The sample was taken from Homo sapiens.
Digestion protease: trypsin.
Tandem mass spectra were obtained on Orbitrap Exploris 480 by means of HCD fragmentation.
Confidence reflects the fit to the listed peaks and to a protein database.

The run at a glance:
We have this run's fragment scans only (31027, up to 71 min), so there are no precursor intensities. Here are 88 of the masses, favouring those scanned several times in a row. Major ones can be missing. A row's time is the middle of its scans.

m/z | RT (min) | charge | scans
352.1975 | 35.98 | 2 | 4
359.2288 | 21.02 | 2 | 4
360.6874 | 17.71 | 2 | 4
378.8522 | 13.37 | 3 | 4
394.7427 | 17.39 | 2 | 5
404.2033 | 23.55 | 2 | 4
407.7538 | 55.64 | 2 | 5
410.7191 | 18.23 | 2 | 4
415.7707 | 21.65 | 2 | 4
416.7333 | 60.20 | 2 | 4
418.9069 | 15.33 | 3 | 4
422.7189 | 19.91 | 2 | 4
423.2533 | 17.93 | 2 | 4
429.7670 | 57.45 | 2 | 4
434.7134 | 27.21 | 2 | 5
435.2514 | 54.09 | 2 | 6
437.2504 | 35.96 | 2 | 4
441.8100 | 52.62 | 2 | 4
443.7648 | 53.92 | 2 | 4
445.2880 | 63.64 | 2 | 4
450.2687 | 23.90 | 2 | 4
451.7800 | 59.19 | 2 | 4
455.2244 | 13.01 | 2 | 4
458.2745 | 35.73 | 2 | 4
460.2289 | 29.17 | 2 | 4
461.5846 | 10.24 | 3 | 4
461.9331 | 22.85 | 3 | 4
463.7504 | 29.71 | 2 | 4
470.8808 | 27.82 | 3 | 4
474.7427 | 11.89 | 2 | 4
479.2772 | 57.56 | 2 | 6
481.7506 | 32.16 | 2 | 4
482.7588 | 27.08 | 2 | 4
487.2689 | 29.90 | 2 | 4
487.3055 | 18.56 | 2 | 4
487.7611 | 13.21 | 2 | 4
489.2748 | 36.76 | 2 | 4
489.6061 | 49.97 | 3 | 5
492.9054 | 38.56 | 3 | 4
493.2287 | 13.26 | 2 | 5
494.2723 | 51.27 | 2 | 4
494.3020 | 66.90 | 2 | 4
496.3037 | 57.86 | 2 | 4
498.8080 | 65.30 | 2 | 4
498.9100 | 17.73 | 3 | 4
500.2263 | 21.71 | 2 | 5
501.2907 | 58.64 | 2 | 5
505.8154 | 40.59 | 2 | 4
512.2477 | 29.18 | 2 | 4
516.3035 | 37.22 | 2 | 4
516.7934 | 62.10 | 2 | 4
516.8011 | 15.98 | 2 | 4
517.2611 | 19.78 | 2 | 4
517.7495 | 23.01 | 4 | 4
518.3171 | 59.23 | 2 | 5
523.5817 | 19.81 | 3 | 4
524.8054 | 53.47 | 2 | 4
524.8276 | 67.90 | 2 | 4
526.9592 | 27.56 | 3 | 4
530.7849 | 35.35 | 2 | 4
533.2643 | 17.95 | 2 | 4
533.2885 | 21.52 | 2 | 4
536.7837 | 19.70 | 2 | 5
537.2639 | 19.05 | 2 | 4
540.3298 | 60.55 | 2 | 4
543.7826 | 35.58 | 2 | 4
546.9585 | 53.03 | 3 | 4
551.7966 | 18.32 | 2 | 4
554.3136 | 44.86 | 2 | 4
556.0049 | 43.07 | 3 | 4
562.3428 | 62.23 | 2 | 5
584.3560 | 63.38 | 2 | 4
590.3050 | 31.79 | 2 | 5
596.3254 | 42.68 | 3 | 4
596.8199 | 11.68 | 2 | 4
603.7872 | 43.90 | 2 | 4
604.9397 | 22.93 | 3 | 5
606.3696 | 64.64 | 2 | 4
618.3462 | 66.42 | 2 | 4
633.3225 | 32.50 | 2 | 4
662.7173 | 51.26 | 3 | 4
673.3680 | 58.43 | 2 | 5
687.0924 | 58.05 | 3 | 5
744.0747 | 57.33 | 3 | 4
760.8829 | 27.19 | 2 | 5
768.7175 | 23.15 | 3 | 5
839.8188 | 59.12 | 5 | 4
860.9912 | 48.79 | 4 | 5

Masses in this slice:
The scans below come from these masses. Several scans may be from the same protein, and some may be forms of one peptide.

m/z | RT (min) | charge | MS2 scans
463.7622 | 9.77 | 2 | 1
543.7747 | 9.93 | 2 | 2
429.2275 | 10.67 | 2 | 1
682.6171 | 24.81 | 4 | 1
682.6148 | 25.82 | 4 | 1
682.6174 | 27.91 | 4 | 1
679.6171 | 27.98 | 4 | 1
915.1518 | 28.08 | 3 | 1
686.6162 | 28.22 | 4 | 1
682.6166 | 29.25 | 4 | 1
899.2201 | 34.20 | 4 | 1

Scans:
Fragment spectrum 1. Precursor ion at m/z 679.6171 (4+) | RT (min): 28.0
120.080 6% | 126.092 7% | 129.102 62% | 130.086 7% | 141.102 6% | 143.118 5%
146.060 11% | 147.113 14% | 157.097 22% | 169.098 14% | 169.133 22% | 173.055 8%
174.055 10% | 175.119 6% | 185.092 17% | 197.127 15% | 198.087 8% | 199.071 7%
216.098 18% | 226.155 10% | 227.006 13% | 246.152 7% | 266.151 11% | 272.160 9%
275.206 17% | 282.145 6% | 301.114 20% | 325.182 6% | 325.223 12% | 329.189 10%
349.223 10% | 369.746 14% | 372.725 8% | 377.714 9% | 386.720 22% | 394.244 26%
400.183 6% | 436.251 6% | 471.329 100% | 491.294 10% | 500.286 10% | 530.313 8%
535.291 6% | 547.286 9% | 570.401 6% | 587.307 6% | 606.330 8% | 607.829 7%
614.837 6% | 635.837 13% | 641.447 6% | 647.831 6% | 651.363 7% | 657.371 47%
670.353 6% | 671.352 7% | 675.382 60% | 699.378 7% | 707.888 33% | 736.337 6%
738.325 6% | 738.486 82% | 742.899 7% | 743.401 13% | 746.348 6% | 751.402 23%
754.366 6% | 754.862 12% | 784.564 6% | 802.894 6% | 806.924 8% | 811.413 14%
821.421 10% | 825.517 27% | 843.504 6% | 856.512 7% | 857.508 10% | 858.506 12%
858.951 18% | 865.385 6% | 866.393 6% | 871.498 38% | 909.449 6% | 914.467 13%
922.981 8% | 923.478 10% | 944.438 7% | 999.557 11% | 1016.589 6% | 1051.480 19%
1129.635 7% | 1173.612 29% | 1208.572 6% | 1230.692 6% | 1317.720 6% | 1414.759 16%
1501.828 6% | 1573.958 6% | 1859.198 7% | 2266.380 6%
Annotated peaks:
- 129.10: y_1-H2O
- 130.09: y_1-NH3
- 141.10: internal PA-CO
- 147.11: y_1
- 157.10: internal PS-CO
- 169.10: internal PA
- 169.13: internal PV-CO
- 185.09: internal PS
- 197.13: internal PV
- 198.09: internal QS-H2O
- 216.10: internal QS
- 226.16: b_2
- 246.15: b_5++
- 266.15: internal PPA
- 275.21: y_2
- 282.15: internal PPS
- 325.22: internal PVK
- 329.19: b_7-H2O++
- 369.75: y_7++
- 377.71: b_8-H2O++
- 386.72: b_8++
- 394.24: b_4
- 400.18: internal SQSP
- 436.25: b_9++
- 471.33: y_4
- 491.29: b_5
- 500.29: b_10++
- 535.29: b_11-NH3++
- 547.29: internal PPAPPS
- 570.40: y_5
- 607.83: b_12++
- 657.37: b_7-H2O
- 675.38: b_7
- 699.38: y_13-NH3++
- 707.89: y_13++
- 738.49: y_7
- 742.90: y_14-NH3++
- 743.40: b_15++
- 751.40: y_14++
- 806.92: y_15-NH3++
- 825.52: y_8
- 843.50: a_9
- 858.95: y_16++
- 871.50: b_9
- 914.47: y_17-NH3++
- 922.98: y_17++
- 923.48: y_17++ iso1
- 999.56: b_10
- 1129.64: y_10
- 1230.69: y_11
- 1317.72: y_12
- 1414.76: y_13
Peptide: KPPAPPSPVQSQSPSTNW[Trp->Kynurenin]SPAVPVKK
Conf.: fairly confident, 85%
Other candidates: other - doubtful, 15%

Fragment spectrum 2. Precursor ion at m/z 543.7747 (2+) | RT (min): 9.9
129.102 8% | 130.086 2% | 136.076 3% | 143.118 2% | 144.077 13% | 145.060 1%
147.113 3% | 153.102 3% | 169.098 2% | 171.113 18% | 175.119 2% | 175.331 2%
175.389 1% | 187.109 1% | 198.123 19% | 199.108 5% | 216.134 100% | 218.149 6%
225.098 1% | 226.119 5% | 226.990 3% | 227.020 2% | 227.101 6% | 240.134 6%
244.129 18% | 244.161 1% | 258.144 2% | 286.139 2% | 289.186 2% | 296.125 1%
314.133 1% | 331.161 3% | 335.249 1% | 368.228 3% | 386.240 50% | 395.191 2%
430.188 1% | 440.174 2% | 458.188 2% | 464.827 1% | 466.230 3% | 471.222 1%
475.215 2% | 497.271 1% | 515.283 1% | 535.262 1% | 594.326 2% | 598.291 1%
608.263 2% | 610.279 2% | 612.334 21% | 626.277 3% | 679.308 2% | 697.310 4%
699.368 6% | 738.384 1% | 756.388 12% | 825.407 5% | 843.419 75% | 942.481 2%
Annotated peaks:
- 129.10: y_1-H2O
- 130.09: y_1-NH3
- 145.06: b_1
- 147.11: y_1
- 169.10: internal PA
- 187.11: internal VS
- 199.11: internal PE-CO
- 216.13: a_2
- 218.15: y_2
- 226.12: b_2-H2O
- 227.10: internal PE
- 240.13: internal PAA
- 244.13: b_2
- 258.14: y_5++
- 289.19: y_3
- 296.13: internal SPE-H2O
- 314.13: internal SPE
- 331.16: b_3
- 368.23: y_4-H2O
- 386.24: y_4
- 395.19: internal PEPA
- 466.23: internal PEPAA
- 475.22: b_5
- 497.27: y_5-H2O
- 515.28: y_5
- 535.26: p-NH3++
- 594.33: y_6-H2O
- 612.33: y_6
- 699.37: y_7
- 738.38: y_8-H2O
- 756.39: y_8
- 825.41: y_9-H2O
- 843.42: y_9
- 942.48: y_10
Peptide: [Carbamidomethyl]-SVSGSPEPAAK
Conf.: leaning, 80%
Other candidates: other - doubtful, 20%

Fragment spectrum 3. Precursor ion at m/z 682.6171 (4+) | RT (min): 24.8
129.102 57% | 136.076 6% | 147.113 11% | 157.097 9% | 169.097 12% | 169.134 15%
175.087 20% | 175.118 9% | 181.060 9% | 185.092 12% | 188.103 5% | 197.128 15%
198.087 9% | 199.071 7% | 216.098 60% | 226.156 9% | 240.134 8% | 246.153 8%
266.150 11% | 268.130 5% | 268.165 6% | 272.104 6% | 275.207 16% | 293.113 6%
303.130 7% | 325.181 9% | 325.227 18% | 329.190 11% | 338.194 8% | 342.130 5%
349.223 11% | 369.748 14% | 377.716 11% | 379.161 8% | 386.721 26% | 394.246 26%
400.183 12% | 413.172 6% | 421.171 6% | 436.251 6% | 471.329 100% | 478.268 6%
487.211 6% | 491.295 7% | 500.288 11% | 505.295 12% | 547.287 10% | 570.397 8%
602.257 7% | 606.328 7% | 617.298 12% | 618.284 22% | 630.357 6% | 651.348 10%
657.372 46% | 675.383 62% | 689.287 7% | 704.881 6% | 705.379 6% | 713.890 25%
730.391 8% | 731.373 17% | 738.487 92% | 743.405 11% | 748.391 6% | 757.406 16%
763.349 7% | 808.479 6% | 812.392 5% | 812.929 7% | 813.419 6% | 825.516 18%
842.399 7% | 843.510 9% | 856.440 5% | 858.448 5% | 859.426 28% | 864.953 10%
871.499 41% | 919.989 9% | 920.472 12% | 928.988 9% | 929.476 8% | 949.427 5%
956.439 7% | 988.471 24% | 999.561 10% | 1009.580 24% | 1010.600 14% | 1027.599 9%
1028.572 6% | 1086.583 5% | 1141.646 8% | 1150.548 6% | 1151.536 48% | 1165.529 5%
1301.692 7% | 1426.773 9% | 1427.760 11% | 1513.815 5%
Relative to scan 1, this peptide measures about 12.00 Da heavier. Shared peaks include that scan's b_10++, y_1, y_2, y_4, y_5, y_7, y_7++ and y_8. Shifted by that mass, divided by the ion's charge: scan 1's y_10 to 1141.65, y_13 to 1426.77, y_13++ to 713.89, y_14++ to 757.41, y_16++ to 864.95.
Annotated peaks:
- 129.10: y_1-H2O
- 147.11: y_1
- 157.10: internal PS-CO
- 169.10: internal PA
- 169.13: internal PV-CO
- 185.09: internal PS
- 188.10: internal QS-CO
- 197.13: internal PV
- 198.09: internal QS-H2O
- 216.10: internal QS
- 226.16: b_2
- 246.15: b_5++
- 266.15: internal PPA
- 268.17: internal PAV
- 275.21: y_2
- 303.13: internal SQS
- 325.23: internal PVK
- 329.19: b_7-H2O++
- 338.19: b_7++
- 369.75: y_7++
- 377.72: b_8-H2O++
- 386.72: b_8++
- 394.25: b_4
- 400.18: internal SQSP
- 436.25: b_9++
- 471.33: y_4
- 478.27: internal PPSPV
- 491.30: b_5
- 500.29: b_10++
- 505.30: y_9-H2O++
- 547.29: internal PPAPPS
- 570.40: y_5
- 602.26: internal PSTNW[Oxidation]
- 606.33: internal PPSPVQ
- 651.35: b_13++
- 657.37: b_7-H2O
- 675.38: b_7
- 689.29: internal PSTNW[Oxidation]S
- 704.88: y_13-H2O++
- 705.38: y_13-NH3++
- 713.89: y_13++
- 738.49: y_7
- 748.39: y_14-H2O++
- 757.41: y_14++
- 808.48: y_8-NH3
- 812.93: y_15-NH3++
- 825.52: y_8
- 843.51: a_9
- 856.44: y_16-NH3++
- 864.95: y_16++
- 871.50: b_9
- 919.99: y_17-H2O++
- 920.47: y_17-NH3++
- 928.99: y_17++
- 999.56: b_10
- 1009.58: y_9-H2O
- 1027.60: y_9
- 1086.58: b_11
- 1141.65: y_10
- 1301.69: b_13
- 1426.77: y_13
- 1513.82: y_14
Peptide: KPPAPPSPVQSQSPSTNW[Oxidation]SPAVPVKK
Conf.: fairly confident, 90%

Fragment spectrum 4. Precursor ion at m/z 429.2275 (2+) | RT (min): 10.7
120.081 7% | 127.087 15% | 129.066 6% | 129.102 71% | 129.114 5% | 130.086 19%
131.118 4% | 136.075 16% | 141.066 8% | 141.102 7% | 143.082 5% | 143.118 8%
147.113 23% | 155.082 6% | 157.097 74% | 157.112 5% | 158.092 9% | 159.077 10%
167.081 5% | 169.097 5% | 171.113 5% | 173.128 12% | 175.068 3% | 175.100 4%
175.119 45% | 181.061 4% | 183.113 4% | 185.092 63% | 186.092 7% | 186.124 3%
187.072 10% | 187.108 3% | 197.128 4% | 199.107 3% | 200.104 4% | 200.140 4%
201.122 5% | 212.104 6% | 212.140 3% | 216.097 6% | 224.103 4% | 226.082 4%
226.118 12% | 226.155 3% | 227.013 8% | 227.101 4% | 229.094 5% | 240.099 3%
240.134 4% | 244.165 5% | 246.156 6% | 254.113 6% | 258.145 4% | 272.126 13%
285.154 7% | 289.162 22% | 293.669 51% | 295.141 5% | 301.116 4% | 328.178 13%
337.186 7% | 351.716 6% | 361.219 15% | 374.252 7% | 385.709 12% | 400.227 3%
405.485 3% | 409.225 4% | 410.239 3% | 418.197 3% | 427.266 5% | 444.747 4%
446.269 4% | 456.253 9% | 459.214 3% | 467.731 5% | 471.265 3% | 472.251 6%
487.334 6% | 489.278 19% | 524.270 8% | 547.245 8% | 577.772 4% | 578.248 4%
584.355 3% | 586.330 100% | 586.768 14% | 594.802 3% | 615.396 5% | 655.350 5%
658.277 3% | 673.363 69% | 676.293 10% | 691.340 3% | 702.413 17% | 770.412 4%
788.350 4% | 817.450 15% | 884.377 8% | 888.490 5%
Annotated peaks:
- 129.11: immonium R
- 157.10: a_2
- 158.09: y_1-NH3
- 167.08: b_2-H2O
- 169.10: internal SV-H2O
- 175.12: y_1
- 185.09: b_2
- 187.11: internal SV
- 216.10: internal QS
- 226.12: internal PQ
- 254.11: b_3-H2O
- 272.13: b_3
- 285.15: y_5-NH3++
- 293.67: y_5++
- 328.18: y_6-H2O++
- 337.19: y_6++
- 361.22: y_3
- 385.71: y_7++
- 471.27: y_4-H2O
- 472.25: y_4-NH3
- 489.28: y_4
- 586.33: y_5
- 655.35: y_6-H2O
- 673.36: y_6
- 770.41: y_7
Peptide: SPSPQSVR
Conf.: confident, 99%

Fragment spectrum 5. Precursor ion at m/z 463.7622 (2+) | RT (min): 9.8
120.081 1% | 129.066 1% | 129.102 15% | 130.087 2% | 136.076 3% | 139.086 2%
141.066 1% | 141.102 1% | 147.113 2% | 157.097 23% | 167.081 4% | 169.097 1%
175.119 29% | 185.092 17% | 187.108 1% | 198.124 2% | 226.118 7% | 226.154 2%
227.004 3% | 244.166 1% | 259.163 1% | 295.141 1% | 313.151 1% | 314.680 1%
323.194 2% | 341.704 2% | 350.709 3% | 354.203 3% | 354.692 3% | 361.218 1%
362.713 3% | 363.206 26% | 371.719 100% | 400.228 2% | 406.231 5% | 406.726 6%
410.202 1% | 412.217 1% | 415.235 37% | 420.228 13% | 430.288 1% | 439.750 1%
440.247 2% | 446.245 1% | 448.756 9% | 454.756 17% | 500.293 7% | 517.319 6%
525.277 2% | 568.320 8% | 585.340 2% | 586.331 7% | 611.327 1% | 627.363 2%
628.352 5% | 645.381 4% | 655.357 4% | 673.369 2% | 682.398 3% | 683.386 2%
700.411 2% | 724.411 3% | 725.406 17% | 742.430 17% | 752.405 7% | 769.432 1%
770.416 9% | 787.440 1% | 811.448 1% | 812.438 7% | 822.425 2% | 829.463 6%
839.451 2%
Annotated peaks:
- 157.10: a_2
- 167.08: b_2-H2O
- 169.10: internal SV-H2O
- 175.12: y_1
- 185.09: b_2
- 187.11: internal SV
- 198.12: internal PQ-CO
- 226.12: internal PQ
- 259.16: y_4++
- 295.14: internal SPQ-H2O
- 313.15: internal SPQ
- 314.68: y_5-NH3++
- 323.19: y_5++
- 362.71: y_6-H2O++
- 363.21: y_6-NH3++
- 371.72: y_6++
- 406.23: y_7-H2O++
- 406.73: y_7-NH3++
- 410.20: b_4
- 412.22: internal PQSV
- 415.24: y_7++
- 430.29: y_3
- 454.76: p-H2O++
- 500.29: y_4-NH3
- 517.32: y_4
- 568.32: internal PQSVR
- 627.36: y_5-H2O
- 628.35: y_5-NH3
- 645.38: y_5
- 724.41: a_7
- 725.41: y_6-NH3
- 742.43: y_6
- 752.41: b_7
- 811.45: y_7-H2O
- 812.44: y_7-NH3
- 829.46: y_7
Peptide: PSPQSVRR
Conf.: confident, 99%

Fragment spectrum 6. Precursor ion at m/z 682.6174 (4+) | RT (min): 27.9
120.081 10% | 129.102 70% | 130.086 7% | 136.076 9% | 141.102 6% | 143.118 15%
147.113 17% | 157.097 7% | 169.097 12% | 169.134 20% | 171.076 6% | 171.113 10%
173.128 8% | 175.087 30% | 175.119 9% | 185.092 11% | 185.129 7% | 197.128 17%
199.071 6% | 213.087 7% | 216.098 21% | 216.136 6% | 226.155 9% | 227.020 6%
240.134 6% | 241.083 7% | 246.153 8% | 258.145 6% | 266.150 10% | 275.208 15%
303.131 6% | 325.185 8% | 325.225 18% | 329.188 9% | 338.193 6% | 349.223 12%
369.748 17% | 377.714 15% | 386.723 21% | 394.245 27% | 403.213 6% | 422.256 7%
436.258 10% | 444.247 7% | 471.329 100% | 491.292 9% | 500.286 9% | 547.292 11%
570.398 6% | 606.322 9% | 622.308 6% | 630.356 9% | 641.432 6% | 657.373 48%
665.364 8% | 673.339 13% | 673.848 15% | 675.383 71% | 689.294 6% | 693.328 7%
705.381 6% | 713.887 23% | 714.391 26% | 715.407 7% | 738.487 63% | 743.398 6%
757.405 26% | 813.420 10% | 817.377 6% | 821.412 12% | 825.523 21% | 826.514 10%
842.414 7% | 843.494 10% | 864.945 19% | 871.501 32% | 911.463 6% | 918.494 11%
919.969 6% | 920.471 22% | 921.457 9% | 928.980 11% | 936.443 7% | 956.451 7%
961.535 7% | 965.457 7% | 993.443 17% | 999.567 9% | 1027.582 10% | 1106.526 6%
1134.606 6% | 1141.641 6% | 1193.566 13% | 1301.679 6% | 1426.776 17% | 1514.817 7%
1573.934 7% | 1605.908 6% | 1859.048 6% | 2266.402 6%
Same precursor as scan 3, but 3 min later. The peaks in common include scan 3's y_8, y_9, y_10, y_13, y_13++, y_14++, y_16++ and y_17++.
Annotated peaks:
- 129.10: y_1-H2O
- 130.09: y_1-NH3
- 141.10: internal PA-CO
- 143.12: internal AV-CO
- 147.11: y_1
- 157.10: internal PS-CO
- 169.10: internal PA
- 169.13: internal PV-CO
- 171.11: internal AV
- 185.09: internal PS
- 197.13: internal PV
- 216.10: internal QS
- 226.16: b_2
- 246.15: b_5++
- 266.15: internal PPA
- 275.21: y_2
- 303.13: internal SQS
- 325.19: internal PVQ
- 325.23: internal PVK
- 329.19: b_7-H2O++
- 338.19: b_7++
- 369.75: y_7++
- 377.71: b_8-H2O++
- 386.72: b_8++
- 394.25: b_4
- 436.26: b_9++
- 471.33: y_4
- 491.29: b_5
- 500.29: b_10++
- 547.29: internal PPAPPS
- 570.40: y_5
- 606.32: internal PPSPVQ
- 641.43: y_6
- 657.37: b_7-H2O
- 665.36: y_12++
- 675.38: b_7
- 689.29: internal PSTNW[Oxidation]S
- 705.38: y_13-NH3++
- 713.89: y_13++
- 714.39: y_13++ iso1
- 738.49: y_7
- 743.40: b_15++
- 757.41: y_14++
- 825.52: y_8
- 842.41: b_17-NH3++
- 864.95: y_16++
- 871.50: b_9
- 919.97: y_17-H2O++
- 920.47: y_17-NH3++
- 928.98: y_17++
- 999.57: b_10
- 1027.58: y_9
- 1141.64: y_10
- 1301.68: b_13
- 1426.78: y_13
Peptide: KPPAPPSPVQSQSPSTNW[Oxidation]SPAVPVKK
Conf.: fairly confident, 90%

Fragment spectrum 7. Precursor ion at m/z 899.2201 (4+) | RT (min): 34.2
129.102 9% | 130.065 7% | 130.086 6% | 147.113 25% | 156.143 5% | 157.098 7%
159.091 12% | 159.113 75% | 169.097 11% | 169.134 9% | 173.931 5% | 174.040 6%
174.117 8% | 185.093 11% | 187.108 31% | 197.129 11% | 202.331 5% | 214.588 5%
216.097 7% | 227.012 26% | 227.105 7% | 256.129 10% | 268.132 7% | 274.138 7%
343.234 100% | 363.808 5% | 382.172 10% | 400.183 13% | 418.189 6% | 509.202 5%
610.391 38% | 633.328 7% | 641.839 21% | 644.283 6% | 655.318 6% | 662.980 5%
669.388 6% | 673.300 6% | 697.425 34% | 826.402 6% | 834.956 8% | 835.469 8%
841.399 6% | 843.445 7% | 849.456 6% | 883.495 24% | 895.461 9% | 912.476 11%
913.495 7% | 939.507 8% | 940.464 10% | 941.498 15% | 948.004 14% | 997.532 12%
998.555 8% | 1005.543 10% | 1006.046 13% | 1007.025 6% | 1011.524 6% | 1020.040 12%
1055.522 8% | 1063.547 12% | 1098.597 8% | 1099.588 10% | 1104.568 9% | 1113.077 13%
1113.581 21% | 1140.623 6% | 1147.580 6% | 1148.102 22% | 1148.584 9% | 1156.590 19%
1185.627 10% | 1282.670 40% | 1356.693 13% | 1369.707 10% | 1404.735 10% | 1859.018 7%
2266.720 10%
Annotated peaks:
- 129.10: y_1-H2O
- 130.09: y_1-NH3
- 147.11: y_1
- 157.10: internal SP-CO
- 159.09: immonium W
- 159.11: a_2
- 169.10: b_2-H2O
- 169.13: internal PV-CO
- 185.09: internal SP
- 187.11: b_2
- 197.13: internal PV
- 216.10: internal QS
- 256.13: b_3-H2O
- 274.14: b_3
- 343.23: y_3
- 400.18: b_5-H2O
- 418.19: b_5
- 610.39: y_6
- 633.33: y_12-NH3++
- 641.84: y_12++
- 644.28: b_7
- 697.43: y_7
- 843.45: b_18++
- 883.50: y_8
- 941.50: b_20++
- 997.53: y_9
- 1005.54: b_21++
- 1006.05: b_21++ iso1
- 1011.52: b_11
- 1098.60: y_10
- 1104.57: b_23-NH3++
- 1113.08: b_23++
- 1113.58: b_23++ iso1
- 1147.58: b_24-H2O++
- 1148.10: b_24-NH3++
- 1156.59: b_24++
- 1185.63: y_11
- 1282.67: y_12
- 1369.71: y_13
- 1404.74: b_15
Peptide: SVSGSPEPAAKKPPAPPSPVQSQSPSTNWSPAVPVK
Conf.: confident, 99%

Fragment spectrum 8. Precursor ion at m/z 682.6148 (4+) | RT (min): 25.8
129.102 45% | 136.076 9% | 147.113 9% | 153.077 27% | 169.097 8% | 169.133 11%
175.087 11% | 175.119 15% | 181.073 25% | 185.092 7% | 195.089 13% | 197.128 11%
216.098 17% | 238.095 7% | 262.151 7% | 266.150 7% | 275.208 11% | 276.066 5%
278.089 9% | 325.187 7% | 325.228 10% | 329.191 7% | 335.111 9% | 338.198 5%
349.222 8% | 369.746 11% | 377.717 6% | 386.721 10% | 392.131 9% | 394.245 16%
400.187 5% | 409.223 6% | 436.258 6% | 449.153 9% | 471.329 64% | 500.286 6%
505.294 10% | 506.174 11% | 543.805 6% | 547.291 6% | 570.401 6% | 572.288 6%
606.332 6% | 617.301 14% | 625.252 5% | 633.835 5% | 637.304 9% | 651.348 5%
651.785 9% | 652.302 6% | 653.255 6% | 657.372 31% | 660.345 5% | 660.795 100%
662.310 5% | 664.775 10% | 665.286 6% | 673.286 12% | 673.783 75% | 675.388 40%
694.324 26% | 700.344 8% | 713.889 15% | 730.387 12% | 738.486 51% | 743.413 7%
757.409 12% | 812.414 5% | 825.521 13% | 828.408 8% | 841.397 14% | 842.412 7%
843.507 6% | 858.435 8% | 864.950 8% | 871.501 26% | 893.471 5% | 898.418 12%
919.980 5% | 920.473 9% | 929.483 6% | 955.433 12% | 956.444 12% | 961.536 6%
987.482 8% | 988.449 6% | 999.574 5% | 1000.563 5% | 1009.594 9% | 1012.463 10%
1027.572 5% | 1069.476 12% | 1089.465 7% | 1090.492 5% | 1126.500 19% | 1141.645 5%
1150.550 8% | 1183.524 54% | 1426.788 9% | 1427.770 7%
The same precursor as scan 3. Shared peaks include scan 3's y_7, y_7++, y_8, y_10, y_13, y_13++, y_14++ and y_16++.
Annotated peaks:
- 129.10: y_1-H2O
- 147.11: y_1
- 266.15: internal PPA
- 275.21: y_2
- 325.19: internal PVQ
- 329.19: b_7-H2O++
- 338.20: b_7++
- 369.75: y_7++
- 377.72: b_8-H2O++
- 386.72: b_8++
- 394.25: b_4
- 436.26: b_9++
- 471.33: y_4
- 500.29: b_10++
- 505.29: y_9-H2O++
- 543.81: b_11++
- 547.29: internal PPAPPS
- 570.40: y_5
- 651.35: b_13++
- 657.37: b_7-H2O
- 675.39: b_7
- 713.89: y_13++
- 738.49: y_7
- 757.41: y_14++
- 812.41: y_15-H2O++
- 825.52: y_8
- 842.41: b_17-NH3++
- 843.51: a_9
- 864.95: y_16++
- 871.50: b_9
- 919.98: y_17-H2O++
- 920.47: y_17-NH3++
- 999.57: b_10
- 1009.59: y_9-H2O
- 1141.65: y_10
- 1426.79: y_13
Peptide: KPPAPPSPVQSQSPSTNW[Oxidation]SPAVPVKK
Conf.: leaning, 75%
Other candidates: other - doubtful, 25%

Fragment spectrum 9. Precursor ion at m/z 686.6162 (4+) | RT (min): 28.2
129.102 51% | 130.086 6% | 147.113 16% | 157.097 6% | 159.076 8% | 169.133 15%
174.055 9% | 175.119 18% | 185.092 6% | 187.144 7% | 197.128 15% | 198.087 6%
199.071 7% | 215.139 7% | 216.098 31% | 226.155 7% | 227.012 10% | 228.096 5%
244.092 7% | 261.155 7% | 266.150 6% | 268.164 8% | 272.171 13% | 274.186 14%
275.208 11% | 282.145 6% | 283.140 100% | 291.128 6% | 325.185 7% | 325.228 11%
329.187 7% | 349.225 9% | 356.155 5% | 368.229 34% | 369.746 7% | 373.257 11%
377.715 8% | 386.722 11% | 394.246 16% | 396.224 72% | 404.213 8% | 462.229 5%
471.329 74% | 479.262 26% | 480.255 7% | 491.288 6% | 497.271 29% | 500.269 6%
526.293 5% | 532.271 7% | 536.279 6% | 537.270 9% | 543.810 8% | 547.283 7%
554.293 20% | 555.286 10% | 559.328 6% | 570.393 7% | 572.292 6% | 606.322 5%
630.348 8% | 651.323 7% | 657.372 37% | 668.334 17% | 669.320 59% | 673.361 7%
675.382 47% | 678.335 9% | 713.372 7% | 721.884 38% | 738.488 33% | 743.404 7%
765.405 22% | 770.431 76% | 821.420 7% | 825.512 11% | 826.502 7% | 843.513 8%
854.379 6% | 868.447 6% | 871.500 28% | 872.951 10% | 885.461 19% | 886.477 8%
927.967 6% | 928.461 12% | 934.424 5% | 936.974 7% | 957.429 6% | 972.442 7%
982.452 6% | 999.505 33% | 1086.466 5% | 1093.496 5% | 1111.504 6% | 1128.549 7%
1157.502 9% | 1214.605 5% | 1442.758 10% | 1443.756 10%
Relative to scan 6, the neutral mass is about 16.00 Da heavier. The peaks in common include scan 6's b_9, y_1, y_2, y_4, y_5, y_7, y_7++ and y_8. Shifted by that mass, divided by the ion's charge: scan 6's y_12++ to 673.36, y_13 to 1442.76, y_13++ to 721.88, y_14++ to 765.41, y_16++ to 872.95.
Annotated peaks:
- 129.10: y_1-H2O
- 130.09: y_1-NH3
- 147.11: y_1
- 226.16: b_2
- 266.15: internal PPA
- 268.16: internal PAV
- 275.21: y_2
- 282.15: internal PPS
- 325.19: internal PVQ
- 329.19: b_7-H2O++
- 369.75: y_7++
- 377.72: b_8-H2O++
- 386.72: b_8++
- 394.25: b_4
- 471.33: y_4
- 491.29: b_10-H2O++
- 547.28: internal PPAPPS
- 570.39: y_5
- 606.32: internal PPSPVQ
- 657.37: b_7-H2O
- 673.36: y_12++
- 675.38: b_7
- 713.37: y_13-NH3++
- 721.88: y_13++
- 738.49: y_7
- 765.41: y_14++
- 825.51: y_8
- 843.51: a_9
- 871.50: b_9
- 872.95: y_16++
- 927.97: y_17-H2O++
- 928.46: y_17-NH3++
- 936.97: y_17++
- 1128.55: b_22-NH3++
- 1442.76: y_13
- 1443.76: y_13 iso1
Peptide: KPPAPPSPVQSQSPSTNW[Dioxidation]SPAVPVKK
Conf.: fairly confident, 85%
Other candidates: other - doubtful, 15%

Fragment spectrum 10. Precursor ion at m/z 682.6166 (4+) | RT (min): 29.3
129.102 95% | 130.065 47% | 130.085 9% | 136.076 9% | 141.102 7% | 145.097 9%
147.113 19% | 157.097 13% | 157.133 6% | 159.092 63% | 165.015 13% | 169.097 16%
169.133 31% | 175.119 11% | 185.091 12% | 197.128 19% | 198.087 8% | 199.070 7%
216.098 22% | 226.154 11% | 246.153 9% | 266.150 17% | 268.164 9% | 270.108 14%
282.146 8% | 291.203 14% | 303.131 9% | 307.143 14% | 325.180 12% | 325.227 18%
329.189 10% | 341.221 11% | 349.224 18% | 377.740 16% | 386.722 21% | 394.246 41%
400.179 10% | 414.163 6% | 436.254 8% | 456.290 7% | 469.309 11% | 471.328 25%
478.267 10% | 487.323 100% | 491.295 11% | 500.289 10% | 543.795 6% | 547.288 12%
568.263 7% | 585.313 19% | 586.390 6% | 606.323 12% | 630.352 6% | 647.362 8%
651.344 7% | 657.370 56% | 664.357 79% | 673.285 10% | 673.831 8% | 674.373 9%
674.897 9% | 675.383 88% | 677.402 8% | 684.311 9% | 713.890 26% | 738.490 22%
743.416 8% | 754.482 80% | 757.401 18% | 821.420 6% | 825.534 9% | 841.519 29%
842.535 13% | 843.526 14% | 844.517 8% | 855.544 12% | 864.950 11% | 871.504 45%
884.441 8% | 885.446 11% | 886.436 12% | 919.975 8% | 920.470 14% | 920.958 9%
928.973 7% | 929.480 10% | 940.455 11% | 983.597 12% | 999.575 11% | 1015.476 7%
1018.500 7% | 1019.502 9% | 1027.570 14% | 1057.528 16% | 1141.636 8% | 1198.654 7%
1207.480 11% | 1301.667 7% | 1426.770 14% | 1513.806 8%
Same precursor as scan 3, but 4 min later. A modification may sit on another residue here, which would move the fragments between the two sites. Recurring here: scan 3's y_1, y_10, y_13, y_13++, y_14, y_14++, y_16++ and y_17++.
Annotated peaks:
- 129.10: y_1-H2O
- 130.09: y_1-NH3
- 141.10: internal PA-CO
- 147.11: y_1
- 157.10: internal PS-CO
- 159.09: immonium W
- 169.10: internal PA
- 169.13: internal PV-CO
- 185.09: internal PS
- 197.13: internal PV
- 198.09: internal QS-H2O
- 216.10: internal QS
- 226.15: b_2
- 246.15: b_5++
- 266.15: internal PPA
- 268.16: internal PAV
- 282.15: internal PPS
- 303.13: internal SQS
- 329.19: b_7-H2O++
- 341.22: internal P[Oxidation]VK
- 377.74: y_7++
- 386.72: b_8++
- 394.25: b_4
- 436.25: b_9++
- 478.27: internal PPSPV
- 487.32: y_4
- 491.30: b_5
- 500.29: b_10++
- 543.80: b_11++
- 547.29: internal PPAPPS
- 586.39: y_5
- 606.32: internal PPSPVQ
- 651.34: b_13++
- 657.37: b_7-H2O
- 675.38: b_7
- 713.89: y_13++
- 754.48: y_7
- 757.40: y_14++
- 821.42: y_15++
- 841.52: y_8
- 864.95: y_16++
- 871.50: b_9
- 919.98: y_17-H2O++
- 920.47: y_17-NH3++
- 928.97: y_17++
- 929.48: y_17++ iso1
- 999.58: b_10
- 1141.64: y_10
- 1301.67: b_13
- 1426.77: y_13
- 1513.81: y_14
Peptide: KPPAPPSPVQSQSPSTNWSPAVP[Oxidation]VKK
Conf.: leaning, 65%
Other candidates: other - doubtful, 35%

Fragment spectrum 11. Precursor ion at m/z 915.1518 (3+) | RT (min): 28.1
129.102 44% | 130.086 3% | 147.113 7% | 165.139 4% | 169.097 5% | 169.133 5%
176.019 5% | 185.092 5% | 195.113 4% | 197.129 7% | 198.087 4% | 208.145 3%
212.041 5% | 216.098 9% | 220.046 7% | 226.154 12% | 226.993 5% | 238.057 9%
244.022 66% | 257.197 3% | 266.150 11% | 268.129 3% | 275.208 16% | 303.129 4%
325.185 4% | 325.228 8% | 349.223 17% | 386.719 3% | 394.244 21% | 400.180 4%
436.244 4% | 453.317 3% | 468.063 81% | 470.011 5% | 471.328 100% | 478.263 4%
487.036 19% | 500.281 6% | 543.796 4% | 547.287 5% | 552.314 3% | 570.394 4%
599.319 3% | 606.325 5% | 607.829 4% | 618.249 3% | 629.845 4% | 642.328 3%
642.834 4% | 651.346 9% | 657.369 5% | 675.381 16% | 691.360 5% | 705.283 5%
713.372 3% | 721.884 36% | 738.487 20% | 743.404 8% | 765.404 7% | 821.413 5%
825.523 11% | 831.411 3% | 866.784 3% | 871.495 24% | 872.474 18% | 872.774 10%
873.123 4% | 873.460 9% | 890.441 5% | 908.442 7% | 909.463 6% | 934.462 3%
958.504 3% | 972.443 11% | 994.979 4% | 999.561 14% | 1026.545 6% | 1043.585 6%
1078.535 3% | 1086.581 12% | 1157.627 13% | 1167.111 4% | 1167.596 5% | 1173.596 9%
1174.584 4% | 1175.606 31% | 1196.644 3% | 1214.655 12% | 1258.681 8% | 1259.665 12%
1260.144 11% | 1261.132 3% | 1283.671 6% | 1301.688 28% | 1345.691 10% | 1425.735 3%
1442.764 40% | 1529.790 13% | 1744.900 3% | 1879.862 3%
The same neutral mass as scan 9, in a different charge state and at about the same time. Shared peaks include that scan's y_2, y_4, y_5, y_7, y_8, y_13, y_13++ and y_14++.
Annotated peaks:
- 129.10: y_1-H2O
- 130.09: y_1-NH3
- 147.11: y_1
- 169.10: internal PA
- 169.13: internal PV-CO
- 185.09: internal PS
- 195.11: internal PP
- 197.13: internal PV
- 198.09: internal QS-H2O
- 208.15: b_2-H2O
- 216.10: internal QS
- 226.15: b_2
- 257.20: y_2-H2O
- 266.15: internal PPA
- 275.21: y_2
- 303.13: internal SQS
- 325.19: internal PVQ
- 386.72: b_8++
- 394.24: b_4
- 400.18: internal SQSP
- 453.32: y_4-H2O
- 471.33: y_4
- 478.26: internal PPSPV
- 500.28: b_10++
- 543.80: b_11++
- 547.29: internal PPAPPS
- 570.39: y_5
- 599.32: b_12-NH3++
- 606.33: internal PPSPVQ
- 607.83: b_12++
- 618.25: internal PSTNW[Dioxidation]
- 629.85: y_11++
- 642.33: b_13-H2O++
- 642.83: b_13-NH3++
- 651.35: b_13++
- 657.37: b_7-H2O
- 675.38: b_7
- 691.36: b_14-NH3++
- 705.28: internal PSTNW[Dioxidation]S
- 713.37: y_13-NH3++
- 721.88: y_13++
- 738.49: y_7
- 765.40: y_14++
- 825.52: y_8
- 871.50: b_9
- 909.46: p-NH3+++
- 994.98: b_19-NH3++
- 999.56: b_10
- 1026.55: y_9-NH3
- 1043.59: y_9
- 1078.54: y_20++
- 1086.58: b_11
- 1157.63: y_10
- 1167.11: y_22-NH3++
- 1175.61: y_22++
- 1196.64: b_12-H2O
- 1214.66: b_12
- 1258.68: y_11
- 1259.67: y_24++
- 1283.67: b_13-H2O
- 1301.69: b_13
- 1345.69: y_12
- 1425.74: y_13-NH3
- 1442.76: y_13
- 1529.79: y_14
- 1744.90: y_16
Peptide: KPPAPPSPVQSQSPSTNW[Dioxidation]SPAVPVKK
Conf.: fairly confident, 90%

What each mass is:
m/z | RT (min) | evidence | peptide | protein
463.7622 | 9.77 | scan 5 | PSPQSVRR | SRRM1
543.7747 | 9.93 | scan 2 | [Carbamidomethyl]-SVSGSPEPAAK (uncertain) | SRRM1, if the peptide is right
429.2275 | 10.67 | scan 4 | SPSPQSVR | SRRM1
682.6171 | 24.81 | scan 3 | KPPAPPSPVQSQSPSTNW[Oxidation]SPAVPVKK | SRRM1
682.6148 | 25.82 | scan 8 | KPPAPPSPVQSQSPSTNW[Oxidation]SPAVPVKK (uncertain) | SRRM1, if the peptide is right
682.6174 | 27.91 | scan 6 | KPPAPPSPVQSQSPSTNW[Oxidation]SPAVPVKK | SRRM1
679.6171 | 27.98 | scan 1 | KPPAPPSPVQSQSPSTNW[Trp->Kynurenin]SPAVPVKK | SRRM1
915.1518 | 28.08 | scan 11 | KPPAPPSPVQSQSPSTNW[Dioxidation]SPAVPVKK | SRRM1
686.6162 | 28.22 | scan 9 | KPPAPPSPVQSQSPSTNW[Dioxidation]SPAVPVKK | SRRM1
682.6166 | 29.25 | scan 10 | KPPAPPSPVQSQSPSTNWSPAVP[Oxidation]VKK (uncertain) | SRRM1, if the peptide is right
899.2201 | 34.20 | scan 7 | SVSGSPEPAAKKPPAPPSPVQSQSPSTNWSPAVPVK | SRRM1

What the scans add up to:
- Scans 1, 3, 4, 5, 6, 7, 9 and 11: 4 peptides of Serine/arginine repetitive matrix protein 1 (SRRM1, Q8IYB3). These scans cover residues 738-746 and 752-788 of its 904 residues. Scans 2, 8 and 10 may belong here too.